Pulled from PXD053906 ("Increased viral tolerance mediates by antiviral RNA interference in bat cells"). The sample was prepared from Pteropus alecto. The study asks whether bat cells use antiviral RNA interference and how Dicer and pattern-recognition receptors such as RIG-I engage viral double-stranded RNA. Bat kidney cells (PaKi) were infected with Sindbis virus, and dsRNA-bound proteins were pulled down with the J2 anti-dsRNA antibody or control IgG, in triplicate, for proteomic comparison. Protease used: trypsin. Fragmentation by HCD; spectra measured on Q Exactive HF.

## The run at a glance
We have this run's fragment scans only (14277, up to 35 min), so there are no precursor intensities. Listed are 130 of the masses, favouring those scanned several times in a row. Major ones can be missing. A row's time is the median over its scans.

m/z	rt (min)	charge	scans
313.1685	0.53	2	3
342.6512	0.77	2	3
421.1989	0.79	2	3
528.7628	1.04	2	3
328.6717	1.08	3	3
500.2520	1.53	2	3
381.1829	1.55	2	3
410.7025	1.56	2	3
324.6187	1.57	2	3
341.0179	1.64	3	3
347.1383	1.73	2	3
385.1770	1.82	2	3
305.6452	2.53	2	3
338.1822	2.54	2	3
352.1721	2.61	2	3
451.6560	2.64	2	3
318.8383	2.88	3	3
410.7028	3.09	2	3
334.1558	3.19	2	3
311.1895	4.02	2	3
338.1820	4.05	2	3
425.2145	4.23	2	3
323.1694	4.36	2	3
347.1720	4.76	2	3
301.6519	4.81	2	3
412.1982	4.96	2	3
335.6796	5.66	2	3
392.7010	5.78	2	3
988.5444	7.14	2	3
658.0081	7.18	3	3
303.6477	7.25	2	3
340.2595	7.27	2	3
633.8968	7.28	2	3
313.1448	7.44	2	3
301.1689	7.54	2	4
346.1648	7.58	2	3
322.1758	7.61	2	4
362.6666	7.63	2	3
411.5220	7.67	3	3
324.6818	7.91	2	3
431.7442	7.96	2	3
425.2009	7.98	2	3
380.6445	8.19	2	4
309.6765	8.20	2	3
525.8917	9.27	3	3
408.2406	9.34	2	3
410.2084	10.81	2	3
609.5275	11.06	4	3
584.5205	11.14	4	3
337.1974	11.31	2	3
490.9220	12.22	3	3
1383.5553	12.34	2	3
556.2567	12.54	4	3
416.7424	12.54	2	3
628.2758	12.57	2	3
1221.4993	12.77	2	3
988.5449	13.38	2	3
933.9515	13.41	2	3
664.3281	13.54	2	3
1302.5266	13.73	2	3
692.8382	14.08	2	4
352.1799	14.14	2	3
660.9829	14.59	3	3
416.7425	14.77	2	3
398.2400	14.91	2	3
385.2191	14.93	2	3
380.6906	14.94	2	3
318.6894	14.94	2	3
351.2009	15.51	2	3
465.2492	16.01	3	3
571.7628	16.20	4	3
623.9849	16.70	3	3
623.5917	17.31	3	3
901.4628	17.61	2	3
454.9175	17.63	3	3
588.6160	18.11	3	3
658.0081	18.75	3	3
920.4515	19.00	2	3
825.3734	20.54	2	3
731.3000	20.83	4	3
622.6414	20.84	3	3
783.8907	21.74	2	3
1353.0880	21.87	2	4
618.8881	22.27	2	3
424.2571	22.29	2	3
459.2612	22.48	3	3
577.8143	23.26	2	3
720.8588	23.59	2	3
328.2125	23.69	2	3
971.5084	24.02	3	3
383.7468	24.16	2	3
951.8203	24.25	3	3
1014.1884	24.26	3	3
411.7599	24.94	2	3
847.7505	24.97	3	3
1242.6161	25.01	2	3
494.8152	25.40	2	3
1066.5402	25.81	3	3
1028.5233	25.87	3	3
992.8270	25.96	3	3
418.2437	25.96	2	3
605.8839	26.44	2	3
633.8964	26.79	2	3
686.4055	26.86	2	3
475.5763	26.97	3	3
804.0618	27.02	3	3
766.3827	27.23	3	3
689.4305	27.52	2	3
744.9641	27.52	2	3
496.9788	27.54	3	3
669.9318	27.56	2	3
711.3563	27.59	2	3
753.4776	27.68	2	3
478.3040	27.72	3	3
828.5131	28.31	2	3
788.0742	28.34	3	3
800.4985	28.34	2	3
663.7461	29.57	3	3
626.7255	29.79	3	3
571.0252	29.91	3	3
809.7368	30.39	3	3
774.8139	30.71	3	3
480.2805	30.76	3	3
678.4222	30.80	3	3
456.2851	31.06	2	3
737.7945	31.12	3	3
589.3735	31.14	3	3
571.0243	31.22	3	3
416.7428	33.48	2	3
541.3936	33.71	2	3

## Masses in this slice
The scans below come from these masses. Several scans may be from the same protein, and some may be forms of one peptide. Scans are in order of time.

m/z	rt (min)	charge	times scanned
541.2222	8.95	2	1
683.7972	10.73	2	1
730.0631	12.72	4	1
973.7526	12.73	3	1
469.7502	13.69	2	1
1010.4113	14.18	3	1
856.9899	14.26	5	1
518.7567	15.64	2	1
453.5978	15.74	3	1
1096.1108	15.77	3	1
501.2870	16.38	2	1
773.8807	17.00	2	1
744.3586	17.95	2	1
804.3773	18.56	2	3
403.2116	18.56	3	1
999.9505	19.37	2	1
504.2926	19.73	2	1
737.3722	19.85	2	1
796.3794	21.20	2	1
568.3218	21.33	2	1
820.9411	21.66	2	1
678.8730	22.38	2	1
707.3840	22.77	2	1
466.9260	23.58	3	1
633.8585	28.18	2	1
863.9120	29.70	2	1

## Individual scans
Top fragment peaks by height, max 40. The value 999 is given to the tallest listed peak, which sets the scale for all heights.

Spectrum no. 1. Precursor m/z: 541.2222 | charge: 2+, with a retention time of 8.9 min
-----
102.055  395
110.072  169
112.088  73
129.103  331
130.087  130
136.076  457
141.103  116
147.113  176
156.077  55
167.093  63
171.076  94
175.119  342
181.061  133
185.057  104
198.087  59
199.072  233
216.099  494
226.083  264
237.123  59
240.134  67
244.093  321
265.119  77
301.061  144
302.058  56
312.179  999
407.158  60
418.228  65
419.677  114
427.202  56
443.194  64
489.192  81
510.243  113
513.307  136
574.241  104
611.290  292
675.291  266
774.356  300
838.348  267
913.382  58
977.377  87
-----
Fragment assignments:
312.179 → y2
216.099 → a2
136.076 → Y immonium
102.055 → E immonium
175.119 → y1
244.093 → b2
774.356 → y6-CH4SO
611.290 → y5-CH4SO
838.348 → y6
675.291 → y5
226.083 → b2-H2O
110.072 → H immonium
419.677 → y6++
510.243 → y4-CH4SO
574.241 → y4
265.119 → int(YT)
112.088 → R-NH3 immonium
407.158 → b3
237.123 → int(YT-CO)
427.202 → y3
Proposed sequence: NEYTM[+15.9949]DHR
Assignment confidence: near certain
Could also be: none
Source protein: Interferon-induced, double-stranded RNA-activated protein kinase (PKR, R9RIQ6)

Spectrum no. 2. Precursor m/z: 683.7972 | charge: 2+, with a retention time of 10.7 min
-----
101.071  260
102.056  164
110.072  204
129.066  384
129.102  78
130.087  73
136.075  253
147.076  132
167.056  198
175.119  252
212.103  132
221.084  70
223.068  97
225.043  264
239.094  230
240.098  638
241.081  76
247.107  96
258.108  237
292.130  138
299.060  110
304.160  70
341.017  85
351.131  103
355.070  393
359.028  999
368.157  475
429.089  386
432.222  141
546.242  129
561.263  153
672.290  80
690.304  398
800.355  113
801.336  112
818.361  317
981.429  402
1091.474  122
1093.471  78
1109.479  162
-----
Fragment assignments:
240.098 → b2-H2O
368.157 → b3-H2O
981.429 → y7
690.304 → y5
818.361 → y6
101.071 → Q immonium
136.075 → Y immonium
175.119 → y1
258.108 → b2
102.056 → a1
1109.479 → y8
561.263 → y4
432.222 → y3
292.130 → int(QY)
546.242 → y8-H2O++
1091.474 → y8-H2O
800.355 → y6-H2O
801.336 → y6-NH3
672.290 → y5-H2O
241.081 → b2-NH3
304.160 → y2
Proposed sequence: EQQYQEEQER
Assignment confidence: near certain
Could also be: none
Source protein: LIM domain only protein 7 (PAL_GLEAN10020367, L5KHG9)

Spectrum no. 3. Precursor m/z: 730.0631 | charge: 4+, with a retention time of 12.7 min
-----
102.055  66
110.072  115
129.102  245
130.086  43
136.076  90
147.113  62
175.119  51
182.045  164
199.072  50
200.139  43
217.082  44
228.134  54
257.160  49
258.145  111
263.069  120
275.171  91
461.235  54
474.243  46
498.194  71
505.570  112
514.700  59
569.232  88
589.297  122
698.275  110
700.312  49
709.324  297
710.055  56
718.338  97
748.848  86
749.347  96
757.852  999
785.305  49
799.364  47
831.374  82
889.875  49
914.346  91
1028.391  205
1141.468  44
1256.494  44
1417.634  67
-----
Fragment assignments:
757.852 → y14++
709.324 → y13++
129.102 → y1-H2O
1028.391 → b10
589.297 → y6
263.069 → int(DM[+15.9949])
110.072 → H immonium
505.570 → y14+++
258.145 → y2-NH3
698.275 → b7
718.338 → y7
749.347 → y14-H2O++ iso1
275.171 → y2
914.346 → b9
569.232 → b6
748.848 → y14-H2O++
831.374 → y15++
498.194 → b5
1417.634 → y13
102.055 → E immonium
147.113 → y1
514.700 → b10++
228.134 → int(NL)
461.235 → y4
199.072 → int(SE-H2O)
257.160 → y2-H2O
785.305 → b8
700.312 → int(PEDETK)
474.243 → y9++
1256.494 → b12
1141.468 → b11
217.082 → int(SE)
200.139 → int(NL-CO)
130.086 → y1-NH3
Proposed sequence: GSSEHAESENLDM[+15.9949]PPEDETKEGAGEQK
Assignment confidence: near certain
Could also be: none
Source protein: Interleukin enhancer-binding factor 3 (PAL_GLEAN10002415, L5L332)

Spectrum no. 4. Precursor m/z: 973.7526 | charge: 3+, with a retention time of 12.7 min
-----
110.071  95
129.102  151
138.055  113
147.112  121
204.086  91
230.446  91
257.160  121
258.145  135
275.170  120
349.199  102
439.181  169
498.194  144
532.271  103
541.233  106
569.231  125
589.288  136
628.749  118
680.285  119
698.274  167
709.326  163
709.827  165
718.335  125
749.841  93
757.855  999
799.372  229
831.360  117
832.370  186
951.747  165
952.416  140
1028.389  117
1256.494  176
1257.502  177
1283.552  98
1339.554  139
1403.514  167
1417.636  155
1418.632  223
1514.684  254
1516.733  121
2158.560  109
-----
Fragment assignments:
757.855 → y14++
1514.684 → y14
799.372 → y15-CH4SO++
1418.632 → y13 iso1
1257.502 → b24++
1256.494 → b12
439.181 → int(PPED)
698.274 → b7
1403.514 → b13
951.747 → prec-CH4SO+++
709.827 → y13++ iso1
709.326 → y13++
1417.636 → y13
129.102 → y1-H2O
498.194 → b5
589.288 → y6
258.145 → y2-NH3
569.231 → b6
718.335 → y7
257.160 → y2-H2O
147.112 → y1
275.170 → y2
628.749 → b12++
1028.389 → b10
831.360 → y15++
541.233 → a6
532.271 → y5
110.071 → H immonium
Proposed sequence: GSSEHAESENLDM[+15.9949]PPEDETKEGAGEQK selected as M+2
Assignment confidence: near certain
Could also be: none
Source protein: Interleukin enhancer-binding factor 3 (PAL_GLEAN10002415, L5L332)

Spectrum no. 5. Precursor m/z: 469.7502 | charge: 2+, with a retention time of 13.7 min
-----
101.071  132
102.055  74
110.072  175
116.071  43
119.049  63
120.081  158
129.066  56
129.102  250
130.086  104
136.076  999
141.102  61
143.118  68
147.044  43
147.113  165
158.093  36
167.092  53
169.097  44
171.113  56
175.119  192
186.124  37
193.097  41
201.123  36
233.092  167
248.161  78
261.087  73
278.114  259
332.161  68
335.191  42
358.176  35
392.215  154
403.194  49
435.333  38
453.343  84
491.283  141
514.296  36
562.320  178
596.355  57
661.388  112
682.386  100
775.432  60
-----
Fragment assignments:
136.076 → Y immonium
278.114 → b2
129.102 → y1-H2O
562.320 → y6
147.113 → y1
392.215 → y4
491.283 → y5
661.388 → y7
130.086 → y1-NH3
248.161 → y2
261.087 → b2-NH3
143.118 → int(VA-CO)
775.432 → y8
171.113 → int(VA)
335.191 → y3
Proposed sequence: YNVAVGSTK
Assignment confidence: near certain
Could also be: none
Source protein: Interferon-induced, double-stranded RNA-activated protein kinase (PKR, R9RIQ6)

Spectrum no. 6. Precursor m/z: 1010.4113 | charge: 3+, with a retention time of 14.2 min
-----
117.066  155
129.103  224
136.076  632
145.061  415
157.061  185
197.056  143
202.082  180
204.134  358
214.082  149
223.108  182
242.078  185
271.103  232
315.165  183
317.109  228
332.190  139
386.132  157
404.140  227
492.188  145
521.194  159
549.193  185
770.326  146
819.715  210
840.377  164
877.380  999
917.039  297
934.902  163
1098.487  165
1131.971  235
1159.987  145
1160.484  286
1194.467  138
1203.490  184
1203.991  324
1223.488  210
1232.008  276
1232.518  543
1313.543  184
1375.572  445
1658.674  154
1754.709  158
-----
Fragment assignments:
877.380 → y20++
136.076 → Y immonium
1232.518 → y28++ iso1
1375.572 → y16
145.061 → b2
204.134 → y2
1203.991 → y27++ iso1
1160.484 → y26++ iso1
1232.008 → y28++
317.109 → b4
404.140 → b5
129.103 → y1-H2O
1223.488 → y28-NH3++
549.193 → b6-H2O
1203.490 → y27++
1313.543 → y29++
315.165 → y3-NH3
202.082 → b3
1098.487 → y13
840.377 → y9
386.132 → b5-H2O
117.066 → a2
1159.987 → y26++
332.190 → y3
Proposed sequence: SGGN[+0.9840]SYGSGGSSYNPGSHGGYGGGSGGGSSYQGK
Assignment confidence: very likely
Could also be: none
Source protein: Interleukin enhancer-binding factor 3 (PAL_GLEAN10002415, L5L332)

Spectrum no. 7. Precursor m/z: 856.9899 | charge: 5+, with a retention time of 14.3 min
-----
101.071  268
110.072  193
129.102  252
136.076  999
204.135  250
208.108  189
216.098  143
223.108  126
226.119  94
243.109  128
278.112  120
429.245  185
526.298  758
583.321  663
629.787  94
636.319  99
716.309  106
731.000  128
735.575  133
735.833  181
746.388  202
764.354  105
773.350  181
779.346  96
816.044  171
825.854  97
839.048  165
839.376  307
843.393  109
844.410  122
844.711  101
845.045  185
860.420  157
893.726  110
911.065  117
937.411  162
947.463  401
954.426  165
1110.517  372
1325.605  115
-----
Fragment assignments:
136.076 → Y immonium
526.298 → y5
583.321 → y6
947.463 → y9
1110.517 → y10
101.071 → a1
129.102 → y1-H2O
204.135 → y2
746.388 → y7
110.072 → H immonium
208.108 → b2-H2O
429.245 → y4
954.426 → b18-NH3++
860.420 → y8
216.098 → int(QS)
243.109 → int(NQ)
844.410 → b8-NH3
278.112 → int(YN)
1325.605 → y12
843.393 → y8-NH3
716.309 → b7-NH3
226.119 → b2
Proposed sequence: QPHGGQQKPSYGSGYQSHPGQQQSYNQSQYSNYGPPQGK selected as M+1
Assignment confidence: very likely
Could also be: none
Source protein: Interleukin enhancer-binding factor 3 (PAL_GLEAN10002415, L5L332)

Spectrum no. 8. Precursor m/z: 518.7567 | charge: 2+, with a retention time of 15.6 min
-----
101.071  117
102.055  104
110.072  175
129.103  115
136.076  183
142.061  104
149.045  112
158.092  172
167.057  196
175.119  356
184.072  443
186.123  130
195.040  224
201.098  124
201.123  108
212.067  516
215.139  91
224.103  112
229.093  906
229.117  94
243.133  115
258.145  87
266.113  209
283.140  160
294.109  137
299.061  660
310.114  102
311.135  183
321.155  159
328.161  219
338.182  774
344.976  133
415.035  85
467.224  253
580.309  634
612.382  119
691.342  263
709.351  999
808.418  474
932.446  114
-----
Fragment assignments:
709.351 → y5
229.093 → b2
338.182 → y2
580.309 → y4
212.067 → b2-NH3
808.418 → y6
175.119 → y1
691.342 → y5-H2O
467.224 → y3
328.161 → b3
311.135 → b3-NH3
136.076 → Y immonium
158.092 → y1-NH3
321.155 → y2-NH3
201.098 → a2
243.133 → int(EI)
201.123 → int(VE-CO)
102.055 → E immonium
229.117 → int(VE)
215.139 → int(EI-CO)
Proposed sequence: NNVEIEYR
Assignment confidence: near certain
Could also be: none
Source protein: Interferon-induced, double-stranded RNA-activated protein kinase (PKR, R9RIQ6)

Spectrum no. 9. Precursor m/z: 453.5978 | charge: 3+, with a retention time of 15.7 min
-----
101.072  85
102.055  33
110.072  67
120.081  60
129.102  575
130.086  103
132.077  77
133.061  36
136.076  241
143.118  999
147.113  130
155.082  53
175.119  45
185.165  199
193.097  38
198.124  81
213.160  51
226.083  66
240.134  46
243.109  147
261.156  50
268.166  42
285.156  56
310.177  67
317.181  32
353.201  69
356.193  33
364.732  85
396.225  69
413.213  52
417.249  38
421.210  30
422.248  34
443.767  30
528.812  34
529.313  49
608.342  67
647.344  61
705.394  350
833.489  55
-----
Fragment assignments:
143.118 → a1
129.102 → y1-H2O
705.394 → y6
136.076 → Y immonium
243.109 → int(NQ)
147.113 → y1
130.086 → y1-NH3
101.072 → Q immonium
396.225 → b7-NH3++
353.201 → y6++
608.342 → y5
310.177 → y2
285.156 → b2
833.489 → y7
155.082 → int(PG)
413.213 → b3
268.166 → int(PGL)
417.249 → y7++
356.193 → int(NQL)
421.210 → y3-NH3
Proposed sequence: [+57.0215]-LNQLKPGLQYK
Assignment confidence: likely
Could also be: none
Source protein: Interleukin enhancer-binding factor 3 (PAL_GLEAN10002415, L5L332), if the peptide is right

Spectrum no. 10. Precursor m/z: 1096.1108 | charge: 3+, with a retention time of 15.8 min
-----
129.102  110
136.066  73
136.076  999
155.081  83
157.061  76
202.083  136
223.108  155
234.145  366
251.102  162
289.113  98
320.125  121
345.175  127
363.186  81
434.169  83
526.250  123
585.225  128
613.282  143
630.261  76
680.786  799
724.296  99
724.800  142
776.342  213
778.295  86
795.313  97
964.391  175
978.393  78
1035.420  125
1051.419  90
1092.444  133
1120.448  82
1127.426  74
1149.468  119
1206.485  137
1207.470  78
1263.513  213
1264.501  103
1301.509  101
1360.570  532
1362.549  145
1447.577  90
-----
Fragment assignments:
136.076 → Y immonium
680.786 → y14++
1360.570 → y14
234.145 → y2
1263.513 → y13
776.342 → y6
964.391 → b9
251.102 → int(YS)
223.108 → int(YS-CO)
613.282 → y5
724.800 → y15++ iso1
1206.485 → y12
202.083 → int(SN)
1092.444 → y10
345.175 → y3-H2O
1035.420 → y9
526.250 → y4
1149.468 → y11
129.102 → y1-H2O
1301.509 → b12
724.296 → y15++
289.113 → int(SNS)
795.313 → b15++
1051.419 → b10
1447.577 → y15
155.081 → int(PG)
1120.448 → b11-H2O
363.186 → y3
978.393 → y8
630.261 → b6
Proposed sequence: GYSHGQGNYSSYSNSYSSPGGGGGSDYSYESK
Assignment confidence: near certain
Could also be: none
Source protein: Interleukin enhancer-binding factor 3 (PAL_GLEAN10002415, L5L332)

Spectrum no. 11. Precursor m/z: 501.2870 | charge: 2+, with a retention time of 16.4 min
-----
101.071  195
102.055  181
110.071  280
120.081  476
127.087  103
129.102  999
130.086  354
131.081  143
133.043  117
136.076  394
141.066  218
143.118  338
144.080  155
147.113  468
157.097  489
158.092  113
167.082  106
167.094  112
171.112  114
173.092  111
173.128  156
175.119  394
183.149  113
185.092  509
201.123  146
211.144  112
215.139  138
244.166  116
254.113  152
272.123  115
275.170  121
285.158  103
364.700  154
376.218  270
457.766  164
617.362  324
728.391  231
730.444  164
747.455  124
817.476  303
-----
Fragment assignments:
129.102 → y1-H2O
185.092 → b2
157.097 → a2
147.113 → y1
130.086 → y1-NH3
617.362 → y6
817.476 → y8
376.218 → y4
101.071 → Q immonium
457.766 → y9++
730.444 → y7
254.113 → b3-H2O
201.123 → y2-NH3
275.170 → y3
272.123 → b3
167.082 → b2-H2O
Proposed sequence: SPSLLQTGAK
Assignment confidence: near certain
Could also be: none
Source protein: Myb-binding protein 1A (PAL_GLEAN10010096, L5JXD5)

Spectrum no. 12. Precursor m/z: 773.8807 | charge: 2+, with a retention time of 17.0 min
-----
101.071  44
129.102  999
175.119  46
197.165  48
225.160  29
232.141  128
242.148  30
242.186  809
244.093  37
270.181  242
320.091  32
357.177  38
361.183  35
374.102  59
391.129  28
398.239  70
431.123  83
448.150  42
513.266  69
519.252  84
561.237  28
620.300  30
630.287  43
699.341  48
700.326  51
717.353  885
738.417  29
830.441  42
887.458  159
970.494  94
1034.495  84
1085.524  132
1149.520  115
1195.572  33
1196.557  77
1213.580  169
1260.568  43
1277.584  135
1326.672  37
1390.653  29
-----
Fragment assignments:
129.102 → a1
717.353 → y7
242.186 → a2
270.181 → b2
1213.580 → y12-CH4SO
887.458 → y9
1277.584 → y12
1085.524 → b10
232.141 → y2
1149.520 → y11
970.494 → y10-CH4SO
519.252 → y5
1034.495 → y10
398.239 → b3
513.266 → b4
700.326 → y7-NH3
699.341 → y7-H2O
175.119 → y1
101.071 → Q immonium
630.287 → y12-H2O++
448.150 → int(QDM[+15.9949]G)
830.441 → y8
357.177 → int(LQD)
1326.672 → y13-CH4SO
244.093 → int(QD)
361.183 → y3
320.091 → int(DM[+15.9949]G)
620.300 → y6
242.148 → int(LQ)
1390.653 → y13
391.129 → int(QDM[+15.9949])
Proposed sequence: [+57.0215]-VLQDM[+15.9949]GLPTGTEGR
Assignment confidence: very likely
Could also be: none
Source protein: Interleukin enhancer-binding factor 3 (PAL_GLEAN10002415, L5L332)

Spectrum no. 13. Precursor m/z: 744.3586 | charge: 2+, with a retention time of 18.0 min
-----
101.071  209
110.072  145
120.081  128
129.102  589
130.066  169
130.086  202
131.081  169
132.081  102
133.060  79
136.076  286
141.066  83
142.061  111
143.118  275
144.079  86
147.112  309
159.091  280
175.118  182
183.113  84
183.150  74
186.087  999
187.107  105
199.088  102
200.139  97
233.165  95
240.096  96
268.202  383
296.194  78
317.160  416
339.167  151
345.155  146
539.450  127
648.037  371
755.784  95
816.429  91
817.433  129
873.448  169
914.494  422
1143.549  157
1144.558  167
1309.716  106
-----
Fragment assignments: no assignments
Proposed sequence: no peptide assigned

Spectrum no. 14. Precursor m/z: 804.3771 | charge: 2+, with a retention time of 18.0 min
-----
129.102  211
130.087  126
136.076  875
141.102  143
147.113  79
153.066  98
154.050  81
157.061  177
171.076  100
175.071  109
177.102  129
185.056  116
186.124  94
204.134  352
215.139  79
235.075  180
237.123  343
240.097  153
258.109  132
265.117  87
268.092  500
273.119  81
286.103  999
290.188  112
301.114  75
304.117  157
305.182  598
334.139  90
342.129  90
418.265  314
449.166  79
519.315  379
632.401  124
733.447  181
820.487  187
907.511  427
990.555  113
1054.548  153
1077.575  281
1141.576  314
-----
Fragment assignments:
286.103 → b3-H2O
136.076 → Y immonium
907.511 → y9
519.315 → y5
237.123 → int(TY-CO)
1141.576 → y11
1077.575 → y11-CH4SO
820.487 → y8
733.447 → y7
235.075 → int(SM[+15.9949])
304.117 → b3
1054.548 → y10
632.401 → y6
185.056 → b2-H2O
990.555 → y10-CH4SO
175.071 → a2
265.117 → int(TY)
215.139 → int(TL)
449.166 → b4-H2O
Proposed sequence: DSTYSM[+15.9949]SSTLSLTKA
Assignment confidence: near certain
Could also be: none

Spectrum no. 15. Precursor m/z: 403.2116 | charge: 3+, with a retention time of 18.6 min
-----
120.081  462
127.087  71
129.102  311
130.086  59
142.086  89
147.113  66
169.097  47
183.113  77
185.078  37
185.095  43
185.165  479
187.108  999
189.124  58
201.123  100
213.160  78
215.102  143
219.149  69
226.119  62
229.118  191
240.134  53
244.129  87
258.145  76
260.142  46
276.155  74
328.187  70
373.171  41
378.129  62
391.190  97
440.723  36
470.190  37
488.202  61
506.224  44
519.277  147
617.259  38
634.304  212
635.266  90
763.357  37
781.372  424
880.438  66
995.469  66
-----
Fragment assignments:
187.108 → int(DV-CO)
185.165 → a2
120.081 → F immonium
781.372 → y6
129.102 → y1-H2O
634.304 → y5
229.118 → int(LD)
519.277 → y4
215.102 → int(DV)
201.123 → int(LD-CO)
391.190 → y6++
244.129 → int(DK)
213.160 → b2
258.145 → y2-H2O
276.155 → y2
328.187 → b3
147.113 → y1
880.438 → y7
995.469 → y8
378.129 → int(FDD)
488.202 → int(DDKE)
130.086 → y1-NH3
260.142 → y4++
506.224 → int(FDDK)
373.171 → int(DKE)
763.357 → y6-H2O
440.723 → y7++
Proposed sequence: VLDVFDDKEK
Assignment confidence: near certain
Could also be: none
Source protein: Interferon-induced, double-stranded RNA-activated protein kinase (PKR, R9RIQ6)

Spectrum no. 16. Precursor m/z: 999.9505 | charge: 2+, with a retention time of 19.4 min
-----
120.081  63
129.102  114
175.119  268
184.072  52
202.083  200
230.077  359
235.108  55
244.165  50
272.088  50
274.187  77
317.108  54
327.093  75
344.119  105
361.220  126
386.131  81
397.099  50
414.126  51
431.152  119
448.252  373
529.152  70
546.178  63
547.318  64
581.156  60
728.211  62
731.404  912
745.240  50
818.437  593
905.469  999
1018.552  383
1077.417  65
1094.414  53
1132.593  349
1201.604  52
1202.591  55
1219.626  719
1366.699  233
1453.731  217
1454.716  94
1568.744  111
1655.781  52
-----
Fragment assignments:
905.469 → y9
731.404 → y7
1219.626 → y12
818.437 → y8
1018.552 → y10
448.252 → y4
230.077 → b2
1132.593 → y11
175.119 → y1
1366.699 → y13
1453.731 → y14
202.083 → a2
361.220 → y3
431.152 → b4
1568.744 → y15
344.119 → b3
274.187 → y2
327.093 → b3-NH3
529.152 → b5-NH3
1077.417 → b10-NH3
547.318 → y5
546.178 → b5
120.081 → F immonium
1202.591 → y12-NH3
235.108 → int(SF)
317.108 → int(DNS)
1655.781 → y16
414.126 → b4-NH3
Proposed sequence: NDNSDSFSNLSSPSVSSVR
Assignment confidence: near certain
Could also be: none
Source protein: Interferon-induced, double-stranded RNA-activated protein kinase (PKR, R9RIQ6)

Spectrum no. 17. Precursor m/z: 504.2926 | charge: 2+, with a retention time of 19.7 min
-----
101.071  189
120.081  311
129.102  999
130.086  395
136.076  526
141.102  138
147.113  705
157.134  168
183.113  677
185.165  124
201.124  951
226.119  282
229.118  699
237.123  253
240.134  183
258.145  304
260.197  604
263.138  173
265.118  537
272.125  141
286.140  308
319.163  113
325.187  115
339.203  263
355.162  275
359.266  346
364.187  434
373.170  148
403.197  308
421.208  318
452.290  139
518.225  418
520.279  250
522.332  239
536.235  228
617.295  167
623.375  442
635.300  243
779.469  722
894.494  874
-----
Fragment assignments:
129.102 → y1-H2O
201.124 → a2
894.494 → y8
779.469 → y7
147.113 → y1
229.118 → b2
260.197 → y2
265.118 → int(TY)
136.076 → Y immonium
623.375 → y5
364.187 → int(VTY)
130.086 → y1-NH3
359.266 → y3
421.208 → int(GVTY)
286.140 → b3
258.145 → a3
237.123 → int(TY-CO)
522.332 → y4
263.138 → int(YV)
373.170 → int(DGVT)
272.125 → int(DGV)
Proposed sequence: IDGVTYVIK
Assignment confidence: near certain
Could also be: none
Source protein: Interferon-induced, double-stranded RNA-activated protein kinase (PKR, R9RIQ6)

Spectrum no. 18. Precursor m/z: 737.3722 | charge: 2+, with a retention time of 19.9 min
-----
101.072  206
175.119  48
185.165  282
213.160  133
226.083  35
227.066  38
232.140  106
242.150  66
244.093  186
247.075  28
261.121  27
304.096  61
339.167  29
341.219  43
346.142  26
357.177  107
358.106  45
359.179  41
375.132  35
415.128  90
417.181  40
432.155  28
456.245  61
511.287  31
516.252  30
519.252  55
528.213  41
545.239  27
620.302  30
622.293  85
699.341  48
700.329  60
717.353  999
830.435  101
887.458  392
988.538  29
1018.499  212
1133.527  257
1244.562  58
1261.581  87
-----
Compared with scan 12, this peptide measures about 73.02 Da lighter. Shared peaks include that scan's y1, y2, y5, y6, y7, y8 and y9.
Fragment assignments:
717.353 → y7
887.458 → y9
185.165 → a2
1133.527 → y11
1018.499 → y10
101.072 → Q immonium
244.093 → int(QD)
213.160 → b2
357.177 → int(LQD)
232.140 → y2
830.435 → y8
1261.581 → y12
622.293 → y12-H2O++
242.150 → int(LQ)
304.096 → int(DMG)
456.245 → b4
700.329 → y7-NH3
1244.562 → y12-NH3
519.252 → y5
699.341 → y7-H2O
175.119 → y1
341.219 → b3
359.179 → y7++
417.181 → int(DMGL)
375.132 → int(QDM)
620.302 → y6
247.075 → int(DM)
432.155 → int(QDMG)
Proposed sequence: VLQDMGLPTGTEGR
Assignment confidence: near certain
Could also be: none
Source protein: Interleukin enhancer-binding factor 3 (PAL_GLEAN10002415, L5L332)

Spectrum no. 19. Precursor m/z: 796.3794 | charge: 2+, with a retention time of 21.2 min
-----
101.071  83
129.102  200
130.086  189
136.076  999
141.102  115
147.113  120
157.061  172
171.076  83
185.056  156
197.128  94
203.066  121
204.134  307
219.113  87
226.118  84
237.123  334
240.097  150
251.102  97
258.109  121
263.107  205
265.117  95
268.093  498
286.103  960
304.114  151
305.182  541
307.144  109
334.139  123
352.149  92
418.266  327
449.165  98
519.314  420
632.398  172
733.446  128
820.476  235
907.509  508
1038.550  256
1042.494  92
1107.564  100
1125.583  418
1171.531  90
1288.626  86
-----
Relative to scan 14, the neutral mass is about 16.00 Da lighter. The peaks in common include that scan's b3, y5, y6, y7, y8 and y9. Moved by the same mass: that scan's y10 to 1038.550, y11 to 1125.583.
Fragment assignments:
136.076 → Y immonium
286.103 → b3-H2O
907.509 → y9
519.314 → y5
1125.583 → y11
237.123 → int(TY-CO)
1038.550 → y10
820.476 → y8
632.398 → y6
185.056 → b2-H2O
304.114 → b3
733.446 → y7
334.139 → int(STY-H2O)
203.066 → b2
1107.564 → y11-H2O
449.165 → b4-H2O
251.102 → int(YS)
265.117 → int(TY)
352.149 → int(STY)
Proposed sequence: DSTYSMSSTLSLTKA
Assignment confidence: near certain
Could also be: none

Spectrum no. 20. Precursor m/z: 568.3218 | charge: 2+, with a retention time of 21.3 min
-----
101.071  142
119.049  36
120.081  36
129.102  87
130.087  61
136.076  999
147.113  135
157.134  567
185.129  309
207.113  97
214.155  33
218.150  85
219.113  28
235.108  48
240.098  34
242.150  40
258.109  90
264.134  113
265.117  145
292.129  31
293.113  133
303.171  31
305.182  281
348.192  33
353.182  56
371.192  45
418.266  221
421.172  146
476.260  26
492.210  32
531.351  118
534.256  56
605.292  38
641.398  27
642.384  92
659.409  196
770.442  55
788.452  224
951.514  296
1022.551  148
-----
Fragment assignments:
136.076 → Y immonium
157.134 → a2
185.129 → b2
951.514 → y8
305.182 → y3
788.452 → y7
418.266 → y4
659.409 → y6
1022.551 → y9
421.172 → int(YEQ)
265.117 → int(YE-CO)
101.071 → Q immonium
147.113 → y1
293.113 → int(YE)
531.351 → y5
207.113 → int(AY-CO)
642.384 → y6-NH3
258.109 → int(EQ)
129.102 → y1-H2O
218.150 → y2
130.087 → y1-NH3
534.256 → int(YEQI)
353.182 → int(EQI-H2O)
770.442 → y7-H2O
235.108 → int(AY)
371.192 → int(EQI)
242.150 → int(QI)
605.292 → b5
240.098 → int(EQ-H2O)
348.192 → b3
214.155 → int(QI-CO)
492.210 → int(AYEQ)
641.398 → y6-H2O
476.260 → y8++
Proposed sequence: LAYEQILSAK
Assignment confidence: near certain
Could also be: none
Source protein: Interferon-induced, double-stranded RNA-activated protein kinase (PKR, R9RIQ6)

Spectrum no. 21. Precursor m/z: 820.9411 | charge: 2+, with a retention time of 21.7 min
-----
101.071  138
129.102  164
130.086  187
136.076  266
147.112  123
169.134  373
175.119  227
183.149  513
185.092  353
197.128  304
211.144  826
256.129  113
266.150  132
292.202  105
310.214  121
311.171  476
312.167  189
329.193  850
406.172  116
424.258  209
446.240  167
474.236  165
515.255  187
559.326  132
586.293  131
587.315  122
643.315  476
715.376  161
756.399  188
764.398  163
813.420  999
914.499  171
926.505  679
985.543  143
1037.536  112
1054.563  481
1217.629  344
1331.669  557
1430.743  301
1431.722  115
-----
Fragment assignments:
813.420 → y9
329.193 → y3
211.144 → b2
926.505 → y10
1331.669 → y13
183.149 → a2
1054.563 → y11
311.171 → int(PVN)
643.315 → y7
169.134 → int(PV-CO)
1217.629 → y12
197.128 → int(PV)
1430.743 → y14
136.076 → Y immonium
175.119 → y1
424.258 → b4
312.167 → y3-NH3
756.399 → y8
515.255 → y5
474.236 → int(PVNY)
764.398 → y15++
715.376 → b6
101.071 → Q immonium
559.326 → a5
586.293 → y6
587.315 → b5
310.214 → b3
406.172 → int(NYQ)
1037.536 → y11-NH3
292.202 → b3-H2O
Proposed sequence: LPVNYQLGLGAGEPGR
Assignment confidence: near certain
Could also be: none
Source protein: Interferon-induced, double-stranded RNA-activated protein kinase (PKR, R9RIQ6)

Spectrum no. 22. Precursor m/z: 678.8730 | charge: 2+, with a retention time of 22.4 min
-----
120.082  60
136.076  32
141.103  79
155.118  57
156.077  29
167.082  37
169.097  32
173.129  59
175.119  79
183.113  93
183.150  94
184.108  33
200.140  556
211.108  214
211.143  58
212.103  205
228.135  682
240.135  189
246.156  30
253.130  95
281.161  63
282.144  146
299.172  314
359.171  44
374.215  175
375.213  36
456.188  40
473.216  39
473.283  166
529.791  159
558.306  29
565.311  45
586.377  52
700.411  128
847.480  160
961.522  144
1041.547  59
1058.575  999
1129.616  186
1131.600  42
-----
Fragment assignments:
1058.575 → y10
228.135 → b2
200.140 → a2
299.172 → b3
211.108 → b2-NH3
212.103 → int(PN)
1129.616 → y11
374.215 → y4
473.283 → y5
847.480 → y8
529.791 → y10++
282.144 → b3-NH3
961.522 → y9
700.411 → y7
141.103 → int(AP-CO)
175.119 → y1
281.161 → b3-H2O
120.082 → F immonium
1041.547 → y10-NH3
565.311 → y11++
359.171 → int(PNF)
473.216 → int(PNFN)
184.108 → int(PN-CO)
169.097 → int(AP)
246.156 → y2
Proposed sequence: NLAPNFNLVGAAR
Assignment confidence: near certain
Could also be: none
Source protein: Interferon-induced, double-stranded RNA-activated protein kinase (PKR, R9RIQ6)

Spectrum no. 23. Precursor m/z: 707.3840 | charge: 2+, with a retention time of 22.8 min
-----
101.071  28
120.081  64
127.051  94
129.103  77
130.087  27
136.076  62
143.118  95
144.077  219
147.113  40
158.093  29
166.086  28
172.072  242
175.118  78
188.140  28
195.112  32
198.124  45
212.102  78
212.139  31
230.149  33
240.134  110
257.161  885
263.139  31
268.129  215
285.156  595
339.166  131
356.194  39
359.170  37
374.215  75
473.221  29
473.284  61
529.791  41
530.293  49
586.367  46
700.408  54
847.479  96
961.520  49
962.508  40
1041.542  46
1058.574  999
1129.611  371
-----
Compared with scan 22, this peptide measures about 57.02 Da heavier. Recurring here: scan 22's y4, y5, y7, y8, y9, y10, y10++ and y11. Shifted by that mass: scan 22's b2 to 285.156, b3 to 356.194.
Fragment assignments:
1058.574 → y10
257.161 → a2
285.156 → b2
1129.611 → y11
172.072 → b1
144.077 → a1
268.129 → b2-NH3
339.166 → b3-NH3
847.479 → y8
175.118 → y1
212.102 → int(PN)
374.215 → y4
120.081 → F immonium
473.284 → y5
700.408 → y7
961.520 → y9
530.293 → y10++ iso1
586.367 → y6
1041.542 → y10-NH3
529.791 → y10++
356.194 → b3
359.170 → int(PNF)
158.093 → y1-NH3
Proposed sequence: [+57.0215]-NLAPNFNLVGAAR
Assignment confidence: likely
Could also be: none
Source protein: Interferon-induced, double-stranded RNA-activated protein kinase (PKR, R9RIQ6), if the peptide is right

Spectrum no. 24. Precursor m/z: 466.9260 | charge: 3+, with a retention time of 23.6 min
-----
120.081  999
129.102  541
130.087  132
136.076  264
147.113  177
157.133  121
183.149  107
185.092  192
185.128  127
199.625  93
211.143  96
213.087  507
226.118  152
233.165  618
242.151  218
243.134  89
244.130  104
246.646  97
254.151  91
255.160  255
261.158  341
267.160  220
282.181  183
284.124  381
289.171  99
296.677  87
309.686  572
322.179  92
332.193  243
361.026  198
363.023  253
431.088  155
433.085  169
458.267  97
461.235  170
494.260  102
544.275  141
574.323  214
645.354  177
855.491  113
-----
Fragment assignments:
120.081 → F immonium
233.165 → a2
129.102 → y1-H2O
284.124 → int(PDA)
261.158 → b2
332.193 → y3
574.323 → y5
282.181 → int(APL)
147.113 → y1
645.354 → y6
461.235 → y4
544.275 → b5
130.087 → y1-NH3
855.491 → y8
244.130 → y2-NH3
494.260 → int(PDAPL)
Proposed sequence: LFPDAPLALEANK
Assignment confidence: near certain
Could also be: none
Source protein: Interleukin enhancer-binding factor 3 (PAL_GLEAN10002415, L5L332)

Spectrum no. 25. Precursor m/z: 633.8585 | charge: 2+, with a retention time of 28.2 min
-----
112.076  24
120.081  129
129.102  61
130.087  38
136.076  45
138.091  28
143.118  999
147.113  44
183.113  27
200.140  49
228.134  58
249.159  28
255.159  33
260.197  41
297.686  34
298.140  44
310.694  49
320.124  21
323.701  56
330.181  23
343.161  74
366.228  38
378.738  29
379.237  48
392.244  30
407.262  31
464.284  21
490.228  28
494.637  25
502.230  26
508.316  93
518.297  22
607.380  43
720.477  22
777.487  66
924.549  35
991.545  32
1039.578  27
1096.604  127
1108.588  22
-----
Fragment assignments:
143.118 → a1
120.081 → F immonium
1096.604 → y10
508.316 → y4
343.161 → b3
777.487 → y7
129.102 → y1-H2O
228.134 → b2
200.140 → a2
147.113 → y1
607.380 → y5
260.197 → y2
130.087 → y1-NH3
924.549 → y8
407.262 → y3
490.228 → b4
1039.578 → y9
320.124 → int(GDF)
Proposed sequence: [+57.0215]-IGDFGLVTFLK
Assignment confidence: very likely
Could also be: none
Source protein: Interferon-induced, double-stranded RNA-activated protein kinase (PKR, R9RIQ6)

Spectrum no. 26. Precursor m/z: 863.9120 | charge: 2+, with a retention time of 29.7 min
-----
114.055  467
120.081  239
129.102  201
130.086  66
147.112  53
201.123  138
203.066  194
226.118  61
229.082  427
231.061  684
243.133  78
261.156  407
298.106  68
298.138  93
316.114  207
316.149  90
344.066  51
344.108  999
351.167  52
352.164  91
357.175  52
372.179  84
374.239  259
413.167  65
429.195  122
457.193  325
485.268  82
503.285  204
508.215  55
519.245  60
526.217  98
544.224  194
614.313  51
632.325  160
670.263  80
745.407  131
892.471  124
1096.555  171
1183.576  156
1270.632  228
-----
Fragment assignments:
344.108 → b3
231.061 → int(DD)
114.055 → b1
229.082 → b2
261.156 → y2
457.193 → b4
374.239 → y3
120.081 → F immonium
1270.632 → y11
316.114 → a3
503.285 → y4
129.102 → y1-H2O
544.224 → b5
203.066 → int(DD-CO)
1096.555 → y9
632.325 → y5
201.123 → int(LS)
745.407 → y6
892.471 → y7
429.195 → a4
526.217 → b5-H2O
298.138 → int(DLS-H2O)
352.164 → int(GFF)
316.149 → int(DLS)
372.179 → int(LEE)
485.268 → y4-H2O
670.263 → b7-H2O
243.133 → int(LE)
130.086 → y1-NH3
519.245 → int(FLEE)
147.112 → y1
357.175 → int(ELN)
614.313 → y5-H2O
Proposed sequence: [+42.0106]-ADDLSSGFFLEELNK
Assignment confidence: near certain
Could also be: none
Source protein: Interferon-induced, double-stranded RNA-activated protein kinase (PKR, R9RIQ6)

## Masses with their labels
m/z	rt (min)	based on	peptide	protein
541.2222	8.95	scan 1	NEYTM[+15.9949]DHR	PKR
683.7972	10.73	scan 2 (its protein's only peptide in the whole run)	EQQYQEEQER	LIM domain only protein 7 (L5KHG9) (rests on one peptide)
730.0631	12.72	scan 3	GSSEHAESENLDM[+15.9949]PPEDETKEGAGEQK	Interleukin enhancer-binding factor 3 (L5L332)
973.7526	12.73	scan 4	GSSEHAESENLDM[+15.9949]PPEDETKEGAGEQK selected as M+2	Interleukin enhancer-binding factor 3 (L5L332)
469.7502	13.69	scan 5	YNVAVGSTK	PKR
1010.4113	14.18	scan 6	SGGN[+0.9840]SYGSGGSSYNPGSHGGYGGGSGGGSSYQGK	Interleukin enhancer-binding factor 3 (L5L332)
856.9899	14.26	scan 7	QPHGGQQKPSYGSGYQSHPGQQQSYNQSQYSNYGPPQGK selected as M+1	Interleukin enhancer-binding factor 3 (L5L332)
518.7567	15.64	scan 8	NNVEIEYR	PKR
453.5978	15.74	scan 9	[+57.0215]-LNQLKPGLQYK (uncertain)	Interleukin enhancer-binding factor 3 (L5L332), if the peptide is right
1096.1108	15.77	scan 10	GYSHGQGNYSSYSNSYSSPGGGGGSDYSYESK	Interleukin enhancer-binding factor 3 (L5L332)
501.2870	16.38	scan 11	SPSLLQTGAK	Myb-binding protein 1A (L5JXD5)
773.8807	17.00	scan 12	[+57.0215]-VLQDM[+15.9949]GLPTGTEGR	Interleukin enhancer-binding factor 3 (L5L332)
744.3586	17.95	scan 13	unknown	-
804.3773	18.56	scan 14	DSTYSM[+15.9949]SSTLSLTKA	-
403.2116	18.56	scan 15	VLDVFDDKEK	PKR
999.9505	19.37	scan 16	NDNSDSFSNLSSPSVSSVR	PKR
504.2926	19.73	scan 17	IDGVTYVIK	PKR
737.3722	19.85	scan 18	VLQDMGLPTGTEGR	Interleukin enhancer-binding factor 3 (L5L332)
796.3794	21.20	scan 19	DSTYSMSSTLSLTKA	-
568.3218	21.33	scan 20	LAYEQILSAK	PKR
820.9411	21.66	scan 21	LPVNYQLGLGAGEPGR	PKR
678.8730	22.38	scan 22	NLAPNFNLVGAAR	PKR
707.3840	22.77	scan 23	[+57.0215]-NLAPNFNLVGAAR (uncertain)	PKR, if the peptide is right
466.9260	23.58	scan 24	LFPDAPLALEANK	Interleukin enhancer-binding factor 3 (L5L332)
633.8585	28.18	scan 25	[+57.0215]-IGDFGLVTFLK	PKR
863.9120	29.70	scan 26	[+42.0106]-ADDLSSGFFLEELNK	PKR

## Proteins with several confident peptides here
- Scans 1, 5, 8, 15, 16, 17, 20, 21, 22, 25 and 26: 11 peptides of Interferon-induced, double-stranded RNA-activated protein kinase (PKR, R9RIQ6). These scans cover residues 2-16, 21-28, 113-128, 140-148, 158-167, 214-232, 243-263, 289-297, 418-428 and 491-500 of its 539 residues. Scan 23 may belong here too.
- Scans 3, 4, 6, 7, 10, 12, 18 and 24: 6 peptides of Interleukin enhancer-binding factor 3 (PAL_GLEAN10002415, L5L332). These scans cover residues 84-110, 458-471, 584-596, 731-769, 772-803 and 813-846 of its 892 residues. Scan 9 may belong here too.